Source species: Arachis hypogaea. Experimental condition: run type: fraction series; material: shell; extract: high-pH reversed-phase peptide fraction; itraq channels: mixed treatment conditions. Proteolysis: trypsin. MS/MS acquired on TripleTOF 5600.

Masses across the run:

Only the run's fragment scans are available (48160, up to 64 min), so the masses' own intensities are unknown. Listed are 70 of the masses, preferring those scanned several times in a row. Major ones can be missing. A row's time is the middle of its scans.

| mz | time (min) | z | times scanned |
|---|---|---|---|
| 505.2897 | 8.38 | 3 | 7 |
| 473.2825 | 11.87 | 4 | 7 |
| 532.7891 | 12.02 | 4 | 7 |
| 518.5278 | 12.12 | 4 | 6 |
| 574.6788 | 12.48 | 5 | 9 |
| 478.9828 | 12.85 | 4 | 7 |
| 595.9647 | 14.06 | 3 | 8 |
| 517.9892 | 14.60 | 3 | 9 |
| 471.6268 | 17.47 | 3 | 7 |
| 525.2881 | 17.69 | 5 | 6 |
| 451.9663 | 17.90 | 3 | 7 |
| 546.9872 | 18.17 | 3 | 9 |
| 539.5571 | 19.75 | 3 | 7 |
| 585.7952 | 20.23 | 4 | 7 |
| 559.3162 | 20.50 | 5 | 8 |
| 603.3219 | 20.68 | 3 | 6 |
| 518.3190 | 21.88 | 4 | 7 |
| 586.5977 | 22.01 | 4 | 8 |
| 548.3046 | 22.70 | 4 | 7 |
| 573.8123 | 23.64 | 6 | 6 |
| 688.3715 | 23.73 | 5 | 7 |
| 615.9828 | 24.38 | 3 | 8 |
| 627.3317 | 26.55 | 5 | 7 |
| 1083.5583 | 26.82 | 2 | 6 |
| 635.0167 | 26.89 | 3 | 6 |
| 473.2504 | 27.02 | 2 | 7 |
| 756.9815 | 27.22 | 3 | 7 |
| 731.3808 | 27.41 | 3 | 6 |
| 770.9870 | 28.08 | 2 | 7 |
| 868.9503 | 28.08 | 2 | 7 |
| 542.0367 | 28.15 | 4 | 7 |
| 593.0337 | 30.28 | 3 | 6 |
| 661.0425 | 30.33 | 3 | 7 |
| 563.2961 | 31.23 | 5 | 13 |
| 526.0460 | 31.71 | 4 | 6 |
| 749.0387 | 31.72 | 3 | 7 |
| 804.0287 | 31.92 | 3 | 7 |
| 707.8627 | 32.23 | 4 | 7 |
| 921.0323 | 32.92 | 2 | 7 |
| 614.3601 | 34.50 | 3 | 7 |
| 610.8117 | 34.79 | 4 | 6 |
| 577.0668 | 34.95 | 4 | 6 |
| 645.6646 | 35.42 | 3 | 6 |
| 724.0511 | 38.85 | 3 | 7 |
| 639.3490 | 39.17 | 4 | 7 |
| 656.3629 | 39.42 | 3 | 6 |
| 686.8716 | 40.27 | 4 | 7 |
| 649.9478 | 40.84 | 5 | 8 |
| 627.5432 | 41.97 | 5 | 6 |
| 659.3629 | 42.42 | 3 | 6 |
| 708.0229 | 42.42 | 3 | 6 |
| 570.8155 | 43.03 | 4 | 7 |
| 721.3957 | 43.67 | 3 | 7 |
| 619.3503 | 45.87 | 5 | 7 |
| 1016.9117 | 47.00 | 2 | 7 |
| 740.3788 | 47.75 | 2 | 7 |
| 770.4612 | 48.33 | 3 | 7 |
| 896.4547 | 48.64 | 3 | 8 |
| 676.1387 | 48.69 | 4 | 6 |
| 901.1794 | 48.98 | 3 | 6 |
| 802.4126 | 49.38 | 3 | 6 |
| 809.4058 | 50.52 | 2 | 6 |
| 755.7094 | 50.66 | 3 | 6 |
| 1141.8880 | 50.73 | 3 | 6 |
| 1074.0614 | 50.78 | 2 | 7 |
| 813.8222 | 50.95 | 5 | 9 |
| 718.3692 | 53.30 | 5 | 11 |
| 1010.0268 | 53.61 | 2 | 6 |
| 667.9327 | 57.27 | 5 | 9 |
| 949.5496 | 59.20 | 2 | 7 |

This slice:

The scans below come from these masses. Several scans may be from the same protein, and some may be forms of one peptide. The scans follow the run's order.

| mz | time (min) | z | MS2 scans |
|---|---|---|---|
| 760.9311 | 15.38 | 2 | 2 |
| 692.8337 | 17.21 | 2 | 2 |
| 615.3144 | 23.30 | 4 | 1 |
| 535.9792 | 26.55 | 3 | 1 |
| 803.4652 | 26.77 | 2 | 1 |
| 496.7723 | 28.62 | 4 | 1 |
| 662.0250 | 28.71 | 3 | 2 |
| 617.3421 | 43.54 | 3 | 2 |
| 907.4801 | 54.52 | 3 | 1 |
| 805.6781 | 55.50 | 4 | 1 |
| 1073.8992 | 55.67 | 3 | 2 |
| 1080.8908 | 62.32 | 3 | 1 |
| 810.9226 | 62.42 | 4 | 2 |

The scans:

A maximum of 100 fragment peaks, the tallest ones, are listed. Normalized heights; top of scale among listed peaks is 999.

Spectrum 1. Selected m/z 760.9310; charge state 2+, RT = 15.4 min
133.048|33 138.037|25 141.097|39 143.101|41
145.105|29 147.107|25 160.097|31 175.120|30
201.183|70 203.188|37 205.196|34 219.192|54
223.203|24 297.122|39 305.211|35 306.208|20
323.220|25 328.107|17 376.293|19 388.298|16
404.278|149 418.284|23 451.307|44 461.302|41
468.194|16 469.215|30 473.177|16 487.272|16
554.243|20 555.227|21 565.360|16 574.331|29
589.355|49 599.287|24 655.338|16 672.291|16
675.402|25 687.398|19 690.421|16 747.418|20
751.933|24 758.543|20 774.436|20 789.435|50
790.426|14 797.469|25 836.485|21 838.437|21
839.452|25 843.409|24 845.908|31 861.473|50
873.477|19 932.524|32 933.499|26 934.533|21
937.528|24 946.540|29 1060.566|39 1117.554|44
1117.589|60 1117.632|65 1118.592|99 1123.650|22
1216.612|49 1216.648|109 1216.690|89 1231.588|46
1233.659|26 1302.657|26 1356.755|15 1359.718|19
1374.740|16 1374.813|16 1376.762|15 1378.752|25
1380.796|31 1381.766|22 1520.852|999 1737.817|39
Peptide: [+304.2054]-VGQASSLSAQIR
Conf.: 0.99
Alternatives: none in contention
Fragment assignments: y1 = 175.12; intact tag = 305.21; a1 = 376.29; b1 = 404.28; b2 = 461.30; y5 = 574.33; b3 = 589.36; y6 = 687.40; b5 = 747.42; parent-H2O(2+) = 751.93; y7 = 774.44; y8 = 861.47; y9 = 932.52; y10 = 1060.57; y11 = 1117.59; b10-NH3 = 1216.65; b10 = 1233.66; parent = 1520.85

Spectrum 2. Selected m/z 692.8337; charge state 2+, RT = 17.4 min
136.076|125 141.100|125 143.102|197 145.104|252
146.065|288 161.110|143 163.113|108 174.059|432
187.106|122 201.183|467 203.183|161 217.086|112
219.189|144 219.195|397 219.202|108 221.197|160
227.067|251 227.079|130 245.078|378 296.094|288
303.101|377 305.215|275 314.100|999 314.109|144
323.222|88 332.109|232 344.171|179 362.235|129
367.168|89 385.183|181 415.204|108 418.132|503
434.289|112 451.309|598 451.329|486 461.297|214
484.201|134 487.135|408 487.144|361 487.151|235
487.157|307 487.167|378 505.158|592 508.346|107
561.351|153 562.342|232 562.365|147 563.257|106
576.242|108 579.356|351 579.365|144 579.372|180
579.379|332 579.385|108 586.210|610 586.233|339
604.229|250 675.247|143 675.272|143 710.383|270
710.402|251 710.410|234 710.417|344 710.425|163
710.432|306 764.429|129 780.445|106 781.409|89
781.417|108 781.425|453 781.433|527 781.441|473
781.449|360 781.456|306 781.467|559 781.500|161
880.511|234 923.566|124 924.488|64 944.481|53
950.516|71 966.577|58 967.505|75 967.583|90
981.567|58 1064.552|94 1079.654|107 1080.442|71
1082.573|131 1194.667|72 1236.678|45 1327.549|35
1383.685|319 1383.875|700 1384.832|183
Peptide: [+42.0106]-MEDSVAMQK[+304.2054]
Conf.: 0.99
Alternatives: none in contention
Fragment assignments: a1 = 146.07; b1 = 174.06; b2 = 303.10; intact tag = 305.22; internal EDS-H2O = 314.10; internal EDS = 332.11; b3 = 418.13; y1-NH3 = 434.29; b4-H2O = 487.15; b4 = 505.16; y2-NH3 = 562.34; y2 = 579.38; b5-H2O = 586.21; b5 = 604.23; b6 = 675.27; y3 = 710.42; y4-NH3 = 764.43; y4 = 781.46; y5 = 880.51; y6-NH3 = 950.52; y7 = 1082.57

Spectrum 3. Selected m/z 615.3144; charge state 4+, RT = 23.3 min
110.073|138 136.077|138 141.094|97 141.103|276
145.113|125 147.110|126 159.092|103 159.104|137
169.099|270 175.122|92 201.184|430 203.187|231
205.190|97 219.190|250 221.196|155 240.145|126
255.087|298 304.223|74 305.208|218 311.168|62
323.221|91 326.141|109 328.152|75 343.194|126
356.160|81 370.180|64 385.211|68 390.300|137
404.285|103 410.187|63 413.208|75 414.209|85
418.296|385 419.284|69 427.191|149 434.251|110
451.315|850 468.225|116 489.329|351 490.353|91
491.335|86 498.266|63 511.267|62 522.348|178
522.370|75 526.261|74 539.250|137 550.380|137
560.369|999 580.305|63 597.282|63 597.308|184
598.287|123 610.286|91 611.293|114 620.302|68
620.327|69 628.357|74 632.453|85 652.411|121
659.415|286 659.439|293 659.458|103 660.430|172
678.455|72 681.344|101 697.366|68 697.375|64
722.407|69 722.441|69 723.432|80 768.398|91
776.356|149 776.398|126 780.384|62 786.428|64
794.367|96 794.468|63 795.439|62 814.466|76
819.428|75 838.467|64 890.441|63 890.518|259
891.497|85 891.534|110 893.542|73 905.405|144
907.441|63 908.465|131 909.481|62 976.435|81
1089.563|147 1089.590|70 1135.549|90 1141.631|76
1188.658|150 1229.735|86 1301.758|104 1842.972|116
Peptide: [+304.2054]-EGESSLVEWNESEGAVK[+304.2054]
Conf.: 0.75
Alternatives: anything else (prob. 0.25)
Fragment assignments: immonium W = 159.09; intact tag = 305.21; b1 = 434.25; y1 = 451.32; y2 = 550.38; b3 = 620.33; y4-H2O = 660.43; y4 = 678.46; b5-H2O = 776.36; y11(2+) = 776.40; b5 = 794.37; b8 = 1135.55

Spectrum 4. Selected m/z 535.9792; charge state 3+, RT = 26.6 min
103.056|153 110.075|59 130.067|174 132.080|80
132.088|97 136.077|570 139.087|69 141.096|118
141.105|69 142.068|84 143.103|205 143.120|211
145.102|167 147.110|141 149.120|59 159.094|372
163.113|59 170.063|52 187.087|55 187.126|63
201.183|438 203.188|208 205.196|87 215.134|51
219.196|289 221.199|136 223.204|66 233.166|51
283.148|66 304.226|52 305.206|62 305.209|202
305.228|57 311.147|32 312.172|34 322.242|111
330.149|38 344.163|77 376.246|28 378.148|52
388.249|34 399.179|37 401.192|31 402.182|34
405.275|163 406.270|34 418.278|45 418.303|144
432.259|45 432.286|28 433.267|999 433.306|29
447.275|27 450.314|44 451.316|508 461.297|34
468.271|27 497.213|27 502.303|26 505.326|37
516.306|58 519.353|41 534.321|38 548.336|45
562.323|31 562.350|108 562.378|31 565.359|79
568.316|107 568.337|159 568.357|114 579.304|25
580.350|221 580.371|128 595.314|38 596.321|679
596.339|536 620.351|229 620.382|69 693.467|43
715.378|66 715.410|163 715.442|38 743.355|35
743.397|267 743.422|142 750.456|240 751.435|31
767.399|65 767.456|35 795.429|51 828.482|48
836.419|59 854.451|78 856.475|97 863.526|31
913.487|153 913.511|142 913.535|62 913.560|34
Peptide: [+304.2054]-QYFLGLEK[+304.2054]
Conf.: 0.99
Alternatives: none in contention
Fragment assignments: immonium Y = 136.08; intact tag = 305.21; a1 = 405.28; y5(2+) = 432.29; b1 = 433.27; y1-H2O = 433.31; y1 = 451.32; y2-H2O = 562.35; a2 = 568.34; b2-NH3 = 579.30; y2 = 580.37; b2 = 596.34; a3 = 715.41; b3 = 743.40; y4 = 750.46; a4 = 828.48; b4 = 856.48; b5 = 913.51

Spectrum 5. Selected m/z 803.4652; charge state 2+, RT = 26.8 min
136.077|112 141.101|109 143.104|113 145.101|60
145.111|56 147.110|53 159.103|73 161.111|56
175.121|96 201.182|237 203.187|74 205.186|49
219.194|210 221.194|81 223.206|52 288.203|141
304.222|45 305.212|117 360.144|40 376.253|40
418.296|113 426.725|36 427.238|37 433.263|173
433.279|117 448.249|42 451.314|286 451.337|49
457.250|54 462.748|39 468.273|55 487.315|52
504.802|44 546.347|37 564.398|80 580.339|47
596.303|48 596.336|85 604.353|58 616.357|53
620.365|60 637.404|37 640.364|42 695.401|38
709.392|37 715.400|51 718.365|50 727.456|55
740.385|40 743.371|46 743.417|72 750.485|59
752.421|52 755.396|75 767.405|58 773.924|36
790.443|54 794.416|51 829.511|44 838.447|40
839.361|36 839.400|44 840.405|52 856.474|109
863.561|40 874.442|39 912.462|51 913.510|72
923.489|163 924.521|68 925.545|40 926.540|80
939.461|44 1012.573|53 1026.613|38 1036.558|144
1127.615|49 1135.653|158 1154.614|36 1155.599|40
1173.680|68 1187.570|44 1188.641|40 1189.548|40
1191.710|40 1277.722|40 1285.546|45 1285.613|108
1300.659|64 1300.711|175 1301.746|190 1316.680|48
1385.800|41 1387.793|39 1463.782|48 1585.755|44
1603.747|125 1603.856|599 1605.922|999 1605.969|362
Same neutral mass as scan 4, in a different charge state and at about the same time. The peaks in common include scan 4's b2, b4, b5 and y1.
Peptide: [+304.2054]-QYFLGLEK[+304.2054]
Conf.: 0.90
Alternatives: none in contention
Fragment assignments: immonium Y = 136.08; intact tag = 305.21; b1 = 433.28; y1 = 451.31; b2 = 596.34; a3 = 715.40; b3 = 743.42; b4 = 856.47; y5 = 863.56; b5 = 913.51; b6 = 1026.61; y7 = 1173.68

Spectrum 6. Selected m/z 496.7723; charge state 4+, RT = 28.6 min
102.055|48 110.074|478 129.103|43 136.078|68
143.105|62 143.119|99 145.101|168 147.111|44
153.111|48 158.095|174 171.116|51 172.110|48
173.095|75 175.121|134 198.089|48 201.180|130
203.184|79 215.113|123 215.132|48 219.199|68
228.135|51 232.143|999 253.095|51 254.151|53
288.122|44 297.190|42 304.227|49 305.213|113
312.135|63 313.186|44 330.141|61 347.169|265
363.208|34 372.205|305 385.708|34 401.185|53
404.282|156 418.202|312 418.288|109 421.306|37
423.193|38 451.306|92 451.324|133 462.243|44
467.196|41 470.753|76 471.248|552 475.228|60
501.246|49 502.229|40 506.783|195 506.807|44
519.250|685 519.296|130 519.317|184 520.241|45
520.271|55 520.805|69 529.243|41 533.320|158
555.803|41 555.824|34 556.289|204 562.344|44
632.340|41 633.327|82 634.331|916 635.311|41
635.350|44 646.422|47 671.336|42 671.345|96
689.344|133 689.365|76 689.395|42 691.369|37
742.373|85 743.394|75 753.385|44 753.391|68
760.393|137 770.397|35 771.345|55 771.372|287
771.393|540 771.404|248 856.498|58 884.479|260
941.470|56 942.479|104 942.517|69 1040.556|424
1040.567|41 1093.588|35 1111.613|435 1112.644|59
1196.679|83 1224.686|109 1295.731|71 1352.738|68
Peptide: [+304.2054]-VDDHIGVAIAGLTADGR
Conf.: 0.99
Alternatives: none in contention
Fragment assignments: immonium H = 110.07; y1-NH3 = 158.10; y1 = 175.12; y2-NH3 = 215.11; internal GVA = 228.14; y2 = 232.14; internal DH = 253.10; intact tag = 305.21; internal AIAG = 313.19; y3-NH3 = 330.14; y3 = 347.17; y4-NH3 = 401.19; b1 = 404.28; y4 = 418.20; b6-H2O(2+) = 462.24; b6(2+) = 471.25; y5-H2O = 501.25; y5-NH3 = 502.23; y5 = 519.25; b2 = 519.32; y6 = 632.34; b3 = 634.33; y7-H2O = 671.35; y7 = 689.37; y8-H2O = 742.37; b4-H2O = 753.39; y8 = 760.39; b4 = 771.39; b5 = 884.48; b7 = 1040.57; b8-H2O = 1093.59; b8 = 1111.61; y13-NH3 = 1196.68; b9 = 1224.69; b10 = 1295.73; b11 = 1352.74

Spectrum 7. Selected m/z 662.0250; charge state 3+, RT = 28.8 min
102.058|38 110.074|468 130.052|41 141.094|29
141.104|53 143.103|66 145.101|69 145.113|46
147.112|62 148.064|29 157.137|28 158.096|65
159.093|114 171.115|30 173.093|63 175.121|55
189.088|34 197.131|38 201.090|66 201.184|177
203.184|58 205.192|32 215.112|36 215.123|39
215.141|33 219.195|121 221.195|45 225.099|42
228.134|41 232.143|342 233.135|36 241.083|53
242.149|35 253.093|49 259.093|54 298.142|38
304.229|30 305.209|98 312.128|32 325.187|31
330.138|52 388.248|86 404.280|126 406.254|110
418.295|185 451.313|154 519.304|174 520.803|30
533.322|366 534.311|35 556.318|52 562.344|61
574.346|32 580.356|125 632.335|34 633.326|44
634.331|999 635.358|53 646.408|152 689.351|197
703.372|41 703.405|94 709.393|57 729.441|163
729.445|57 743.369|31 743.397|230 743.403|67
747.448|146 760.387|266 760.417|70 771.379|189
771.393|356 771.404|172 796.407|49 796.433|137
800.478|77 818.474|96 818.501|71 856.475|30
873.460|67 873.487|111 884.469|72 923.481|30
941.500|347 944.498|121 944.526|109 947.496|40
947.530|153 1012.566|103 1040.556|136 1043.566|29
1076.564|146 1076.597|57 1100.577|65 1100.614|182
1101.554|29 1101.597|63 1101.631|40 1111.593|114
The same neutral mass as scan 6, in a different charge state and at about the same time. The peaks in common include scan 6's b5, b7, b8, y1, y2, y6, y7 and y8.
Peptide: [+304.2054]-VDDHIGVAIAGLTADGR
Conf.: 0.99
Alternatives: none in contention
Fragment assignments: immonium H = 110.07; internal TA = 173.09; y1 = 175.12; y4-NH3(2+) = 201.09; y2-NH3 = 215.11; internal DH-CO = 225.10; internal GVA = 228.13; y2 = 232.14; internal IAG = 242.15; internal DH = 253.09; y3-NH3 = 330.14; b1 = 404.28; b2 = 519.30; y6 = 632.34; b3 = 634.33; y7 = 689.35; y8-NH3 = 743.37; a4 = 743.40; y8 = 760.39; b4 = 771.39; a5 = 856.48; y9 = 873.49; b5 = 884.47; b6-H2O = 923.48; b6 = 941.50; y10 = 944.53; a7 = 1012.57; b7 = 1040.56; y11 = 1043.57; y12 = 1100.61; b8 = 1111.59

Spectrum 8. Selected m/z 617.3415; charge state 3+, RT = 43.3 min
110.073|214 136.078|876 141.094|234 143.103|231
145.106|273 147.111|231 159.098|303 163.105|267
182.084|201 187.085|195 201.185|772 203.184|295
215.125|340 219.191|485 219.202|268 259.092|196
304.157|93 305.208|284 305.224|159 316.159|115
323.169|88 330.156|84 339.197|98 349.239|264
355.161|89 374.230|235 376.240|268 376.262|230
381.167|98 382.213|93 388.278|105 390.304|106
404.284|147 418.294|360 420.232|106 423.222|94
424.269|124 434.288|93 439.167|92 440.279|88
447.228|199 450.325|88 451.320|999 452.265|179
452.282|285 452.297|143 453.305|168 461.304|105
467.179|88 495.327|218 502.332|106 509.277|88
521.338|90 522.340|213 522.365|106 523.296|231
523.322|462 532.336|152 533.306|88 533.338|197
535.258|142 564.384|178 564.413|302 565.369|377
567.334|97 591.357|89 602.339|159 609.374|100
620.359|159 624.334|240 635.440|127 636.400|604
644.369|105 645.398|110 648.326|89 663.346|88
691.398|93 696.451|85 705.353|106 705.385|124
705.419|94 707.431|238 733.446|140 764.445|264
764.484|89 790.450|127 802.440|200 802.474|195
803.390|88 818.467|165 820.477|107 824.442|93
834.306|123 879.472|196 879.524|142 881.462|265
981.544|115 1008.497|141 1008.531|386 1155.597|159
Peptide: [+304.2054]-FLAAGDEFMIK[+304.2054]
Conf.: 0.99
Alternatives: none in contention
Fragment assignments: y1-NH3 = 434.29; y1 = 451.32; b1 = 452.28; y2 = 564.41; b2 = 565.37; b3 = 636.40; b4 = 707.43; b6 = 879.47; b7 = 1008.53; b8 = 1155.60

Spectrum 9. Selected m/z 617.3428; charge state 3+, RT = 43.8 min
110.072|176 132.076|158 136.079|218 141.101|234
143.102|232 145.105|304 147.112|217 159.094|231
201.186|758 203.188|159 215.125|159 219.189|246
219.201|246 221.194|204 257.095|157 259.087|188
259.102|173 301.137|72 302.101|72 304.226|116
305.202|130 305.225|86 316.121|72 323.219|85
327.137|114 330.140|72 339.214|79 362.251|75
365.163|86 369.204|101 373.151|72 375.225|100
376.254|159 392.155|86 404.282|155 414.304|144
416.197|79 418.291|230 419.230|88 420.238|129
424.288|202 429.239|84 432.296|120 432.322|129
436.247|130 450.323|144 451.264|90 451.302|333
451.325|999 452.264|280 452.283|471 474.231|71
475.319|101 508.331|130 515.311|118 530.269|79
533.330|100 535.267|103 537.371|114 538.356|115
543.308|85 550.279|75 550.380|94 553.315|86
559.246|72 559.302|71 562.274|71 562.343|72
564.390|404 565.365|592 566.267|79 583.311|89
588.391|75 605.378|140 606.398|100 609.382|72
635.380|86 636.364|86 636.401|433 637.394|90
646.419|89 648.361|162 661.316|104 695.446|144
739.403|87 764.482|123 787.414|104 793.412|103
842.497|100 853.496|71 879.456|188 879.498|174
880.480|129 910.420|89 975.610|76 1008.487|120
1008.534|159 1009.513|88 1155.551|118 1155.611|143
Same precursor as scan 8. Shared peaks include that scan's b1, b2, b3, b7, b8 and y1.
Peptide: [+304.2054]-FLAAGDEFMIK[+304.2054]
Conf.: 0.99
Alternatives: none in contention
Fragment assignments: internal GDE = 302.10; a1 = 424.29; y1 = 451.33; b1 = 452.28; a2 = 537.37; b2 = 565.37; b3 = 636.40; y3 = 695.45; y4 = 842.50; b6 = 879.50; b7 = 1008.53; b8 = 1155.61

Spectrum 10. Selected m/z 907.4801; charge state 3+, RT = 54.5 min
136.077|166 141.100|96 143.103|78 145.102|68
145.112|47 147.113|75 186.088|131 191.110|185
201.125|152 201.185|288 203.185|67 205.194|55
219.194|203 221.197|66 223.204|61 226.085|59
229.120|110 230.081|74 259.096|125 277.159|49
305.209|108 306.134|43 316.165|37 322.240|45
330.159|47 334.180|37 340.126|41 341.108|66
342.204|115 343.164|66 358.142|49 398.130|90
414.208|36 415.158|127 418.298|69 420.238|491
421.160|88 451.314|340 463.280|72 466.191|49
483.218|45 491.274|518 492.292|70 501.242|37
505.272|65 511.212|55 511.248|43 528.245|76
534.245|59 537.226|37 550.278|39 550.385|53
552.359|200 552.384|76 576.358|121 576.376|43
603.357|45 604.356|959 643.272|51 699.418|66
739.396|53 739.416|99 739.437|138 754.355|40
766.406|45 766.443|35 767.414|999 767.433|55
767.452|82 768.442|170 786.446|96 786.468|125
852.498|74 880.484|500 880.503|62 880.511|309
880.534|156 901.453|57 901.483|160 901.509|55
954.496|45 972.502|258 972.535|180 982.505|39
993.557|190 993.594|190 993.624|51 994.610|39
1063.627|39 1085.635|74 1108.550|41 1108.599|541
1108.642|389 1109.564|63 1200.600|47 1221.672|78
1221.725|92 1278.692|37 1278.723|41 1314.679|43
Peptide: [+304.2054]-DALYLIDIGQNDIADSFTK[+304.2054]
Conf.: 0.99
Alternatives: none in contention
Fragment assignments: immonium Y = 136.08; internal LID = 342.20; internal GQND = 415.16; b1 = 420.24; y1 = 451.31; a2 = 463.28; b2 = 491.27; y2 = 552.36; a3 = 576.36; b3 = 604.36; b4 = 767.43; y4-H2O = 768.44; y4 = 786.47; b5 = 880.51; y5 = 901.48; y6 = 972.54; b6 = 993.59; y7 = 1085.64; b7 = 1108.60; b8 = 1221.73; b9 = 1278.72; y9 = 1314.68

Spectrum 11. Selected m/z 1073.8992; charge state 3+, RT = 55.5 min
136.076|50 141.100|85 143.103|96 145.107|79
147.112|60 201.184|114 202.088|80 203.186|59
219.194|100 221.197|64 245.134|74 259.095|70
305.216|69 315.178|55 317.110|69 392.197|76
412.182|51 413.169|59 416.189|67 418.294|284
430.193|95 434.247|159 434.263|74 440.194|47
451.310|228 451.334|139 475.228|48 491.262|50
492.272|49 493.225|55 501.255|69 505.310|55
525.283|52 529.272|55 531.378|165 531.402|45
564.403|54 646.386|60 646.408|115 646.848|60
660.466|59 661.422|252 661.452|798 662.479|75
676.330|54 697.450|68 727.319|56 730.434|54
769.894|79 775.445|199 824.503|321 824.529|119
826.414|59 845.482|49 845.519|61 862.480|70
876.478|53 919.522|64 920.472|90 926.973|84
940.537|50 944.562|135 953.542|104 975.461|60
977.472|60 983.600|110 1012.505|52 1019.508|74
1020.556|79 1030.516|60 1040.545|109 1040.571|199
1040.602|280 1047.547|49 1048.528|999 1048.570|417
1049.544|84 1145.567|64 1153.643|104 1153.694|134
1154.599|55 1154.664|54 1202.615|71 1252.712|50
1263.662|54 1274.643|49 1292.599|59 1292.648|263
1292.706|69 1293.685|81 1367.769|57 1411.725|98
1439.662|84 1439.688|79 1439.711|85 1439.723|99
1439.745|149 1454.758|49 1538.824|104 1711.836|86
Peptide: [+304.2054]-LIDESGEPFFVLNSDVISEYPLK[+304.2054]
Conf.: 0.99
Alternatives: none in contention
Fragment assignments: immonium Y = 136.08; internal NSD = 317.11; internal PFF = 392.20; b1 = 418.29; internal LNSD = 430.19; y1 = 451.31; internal PFFV = 491.26; internal ISEY = 493.23; b2 = 531.38; y2 = 564.40; b3 = 646.41; y3 = 661.45; b4 = 775.45; y4 = 824.53; b5 = 862.48; b6 = 919.52; y5 = 953.54; b7-H2O = 1030.52; y6 = 1040.60; b7 = 1048.53; y7 = 1153.69; b9-H2O = 1274.64; b9 = 1292.65; y9 = 1367.77; b10 = 1439.75; b11 = 1538.82

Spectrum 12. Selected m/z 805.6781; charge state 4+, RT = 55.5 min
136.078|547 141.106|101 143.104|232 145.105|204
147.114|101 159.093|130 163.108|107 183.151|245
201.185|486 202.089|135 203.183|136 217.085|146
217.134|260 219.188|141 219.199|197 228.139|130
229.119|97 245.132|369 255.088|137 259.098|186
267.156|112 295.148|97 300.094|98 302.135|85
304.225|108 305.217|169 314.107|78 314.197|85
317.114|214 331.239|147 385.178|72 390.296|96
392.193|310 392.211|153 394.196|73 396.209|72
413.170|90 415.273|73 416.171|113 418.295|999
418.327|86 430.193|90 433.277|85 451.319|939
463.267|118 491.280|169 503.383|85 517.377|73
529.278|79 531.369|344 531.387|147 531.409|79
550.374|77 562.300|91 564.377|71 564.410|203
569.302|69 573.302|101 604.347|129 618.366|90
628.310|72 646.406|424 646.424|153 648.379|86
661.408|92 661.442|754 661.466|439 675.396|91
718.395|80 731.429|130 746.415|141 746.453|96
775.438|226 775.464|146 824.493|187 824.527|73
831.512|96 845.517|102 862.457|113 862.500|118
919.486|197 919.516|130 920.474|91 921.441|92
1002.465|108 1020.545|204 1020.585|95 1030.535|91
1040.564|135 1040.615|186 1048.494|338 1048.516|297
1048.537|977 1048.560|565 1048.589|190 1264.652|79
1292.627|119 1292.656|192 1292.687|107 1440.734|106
The same neutral mass as scan 11, in a different charge state and at about the same time. Shared peaks include scan 11's b4, b6, b7, b9, y1, y2, y3 and y4.
Peptide: [+304.2054]-LIDESGEPFFVLNSDVISEYPLK[+304.2054]
Conf.: 0.99
Alternatives: none in contention
Fragment assignments: immonium Y = 136.08; internal SDV = 302.14; a1 = 390.30; b1 = 418.30; internal LNSD = 430.19; y1 = 451.32; a2 = 503.38; b2 = 531.39; y2 = 564.41; internal PFFVL = 604.35; y8-NH3(2+) = 618.37; b3 = 646.41; y3 = 661.47; y9-H2O(2+) = 675.40; internal PFFVLN = 718.40; b4 = 775.44; y4 = 824.53; b6 = 919.52; b7-H2O = 1030.54; b7 = 1048.54; b9 = 1292.66

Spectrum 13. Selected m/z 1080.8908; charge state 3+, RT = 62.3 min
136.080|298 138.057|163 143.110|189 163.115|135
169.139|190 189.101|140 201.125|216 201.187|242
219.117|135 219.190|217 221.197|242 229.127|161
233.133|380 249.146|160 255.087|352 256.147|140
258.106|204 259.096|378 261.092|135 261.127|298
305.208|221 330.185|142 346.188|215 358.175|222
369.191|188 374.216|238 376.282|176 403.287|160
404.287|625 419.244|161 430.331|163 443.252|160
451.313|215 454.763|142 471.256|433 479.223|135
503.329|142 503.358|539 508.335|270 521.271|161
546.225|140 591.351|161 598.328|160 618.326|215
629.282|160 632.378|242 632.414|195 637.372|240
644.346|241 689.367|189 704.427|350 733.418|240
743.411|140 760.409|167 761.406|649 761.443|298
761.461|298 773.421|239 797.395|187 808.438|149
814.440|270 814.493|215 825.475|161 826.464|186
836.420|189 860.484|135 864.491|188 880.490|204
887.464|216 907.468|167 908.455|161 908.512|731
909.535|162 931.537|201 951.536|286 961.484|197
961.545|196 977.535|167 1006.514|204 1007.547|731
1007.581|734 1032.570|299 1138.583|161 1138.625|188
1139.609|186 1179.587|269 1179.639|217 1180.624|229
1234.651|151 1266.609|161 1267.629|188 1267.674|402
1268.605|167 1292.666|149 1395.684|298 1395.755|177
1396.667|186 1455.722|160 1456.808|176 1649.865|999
Peptide: [+304.2054]-VVEEFVMEQPVPPYLFAFAVGQLGNR
Conf.: 0.99
Alternatives: none in contention
Fragment assignments: y3 = 346.19; a1 = 376.28; b1 = 404.29; b2 = 503.36; y6 = 644.35; y7 = 743.41; b4 = 761.44; b5 = 908.51; y9 = 961.55; b6 = 1007.58; y10 = 1032.57; b7 = 1138.63; y11 = 1179.64; b8 = 1267.67; b9 = 1395.76; y15 = 1649.87

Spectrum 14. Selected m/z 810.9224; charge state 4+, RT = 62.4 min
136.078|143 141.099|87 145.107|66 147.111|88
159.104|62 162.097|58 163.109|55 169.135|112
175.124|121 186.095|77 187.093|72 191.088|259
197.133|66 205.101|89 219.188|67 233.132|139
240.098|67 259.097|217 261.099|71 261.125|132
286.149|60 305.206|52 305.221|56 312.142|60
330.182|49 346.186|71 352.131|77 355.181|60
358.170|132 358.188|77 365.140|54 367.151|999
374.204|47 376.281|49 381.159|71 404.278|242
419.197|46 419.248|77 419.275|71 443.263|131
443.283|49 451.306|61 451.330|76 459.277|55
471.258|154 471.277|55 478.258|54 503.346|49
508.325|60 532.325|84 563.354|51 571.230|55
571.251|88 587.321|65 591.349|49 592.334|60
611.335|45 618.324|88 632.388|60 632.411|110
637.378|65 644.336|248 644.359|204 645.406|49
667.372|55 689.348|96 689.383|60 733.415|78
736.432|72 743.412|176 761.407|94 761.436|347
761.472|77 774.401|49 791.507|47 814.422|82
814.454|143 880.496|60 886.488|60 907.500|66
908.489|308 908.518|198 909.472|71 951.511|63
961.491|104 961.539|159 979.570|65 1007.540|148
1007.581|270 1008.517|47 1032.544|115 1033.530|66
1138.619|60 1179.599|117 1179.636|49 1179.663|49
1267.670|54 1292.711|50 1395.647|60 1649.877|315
The same neutral mass as scan 13, in a different charge state and at about the same time. Recurring here: scan 13's b7, b8, y3, y6, y7, y9, y11 and y15.
Peptide: [+304.2054]-VVEEFVMEQPVPPYLFAFAVGQLGNR
Conf.: 0.99
Alternatives: none in contention
Fragment assignments: immonium Y = 136.08; y3 = 346.19; internal PYL = 374.20; a1 = 376.28; b1 = 404.28; internal PPYL = 471.26; b2 = 503.35; y5 = 587.32; internal PPYLF = 618.32; b3 = 632.39; y6 = 644.34; y7 = 743.41; b4 = 761.44; y8 = 814.45; b5 = 908.49; y9 = 961.54; a6 = 979.57; b6 = 1007.58; y10 = 1032.54; b7 = 1138.62; y11 = 1179.64; b8 = 1267.67; y12 = 1292.71; y15 = 1649.88

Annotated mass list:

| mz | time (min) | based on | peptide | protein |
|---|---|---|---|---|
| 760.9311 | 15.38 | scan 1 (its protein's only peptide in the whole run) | [+304.2054]-VGQASSLSAQIR | Outer envelope pore protein (A0A6B9VCL1) (rests on one peptide) |
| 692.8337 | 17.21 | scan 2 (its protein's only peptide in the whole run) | [+42.0106]-MEDSVAMQK[+304.2054] | type I protein arginine methyltransferase (A0A445DIK1) (rests on one peptide) |
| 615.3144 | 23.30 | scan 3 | [+304.2054]-EGESSLVEWNESEGAVK[+304.2054] (uncertain) | CTLH domain-containing protein (A0A445EMG6), if the peptide is right |
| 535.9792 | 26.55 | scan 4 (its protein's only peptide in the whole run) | [+304.2054]-QYFLGLEK[+304.2054] | Chlorophyll a-b binding protein, chloroplastic (A0A445C2K4) (rests on one peptide) |
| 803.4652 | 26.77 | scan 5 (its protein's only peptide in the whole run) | [+304.2054]-QYFLGLEK[+304.2054] | Chlorophyll a-b binding protein, chloroplastic (A0A445C2K4) (rests on one peptide) |
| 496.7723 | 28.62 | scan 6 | [+304.2054]-VDDHIGVAIAGLTADGR | ornithine carbamoyltransferase (A0A444YWV9) |
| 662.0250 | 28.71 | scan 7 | [+304.2054]-VDDHIGVAIAGLTADGR | ornithine carbamoyltransferase (A0A444YWV9) |
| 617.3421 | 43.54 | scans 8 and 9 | [+304.2054]-FLAAGDEFMIK[+304.2054] | CTLH domain-containing protein (A0A445EMG6) |
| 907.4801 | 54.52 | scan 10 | [+304.2054]-DALYLIDIGQNDIADSFTK[+304.2054] | GDSL esterase/lipase (A0A445CN60) |
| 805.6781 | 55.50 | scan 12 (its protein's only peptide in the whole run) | [+304.2054]-LIDESGEPFFVLNSDVISEYPLK[+304.2054] | mannose-1-phosphate guanylyltransferase (A0A444YCY5) (rests on one peptide) |
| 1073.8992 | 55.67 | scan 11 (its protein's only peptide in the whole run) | [+304.2054]-LIDESGEPFFVLNSDVISEYPLK[+304.2054] | mannose-1-phosphate guanylyltransferase (A0A444YCY5) (rests on one peptide) |
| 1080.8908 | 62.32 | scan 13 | [+304.2054]-VVEEFVMEQPVPPYLFAFAVGQLGNR | Leucine aminopeptidase (A0A444XUU8) |
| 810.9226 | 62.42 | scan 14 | [+304.2054]-VVEEFVMEQPVPPYLFAFAVGQLGNR | Leucine aminopeptidase (A0A444XUU8) |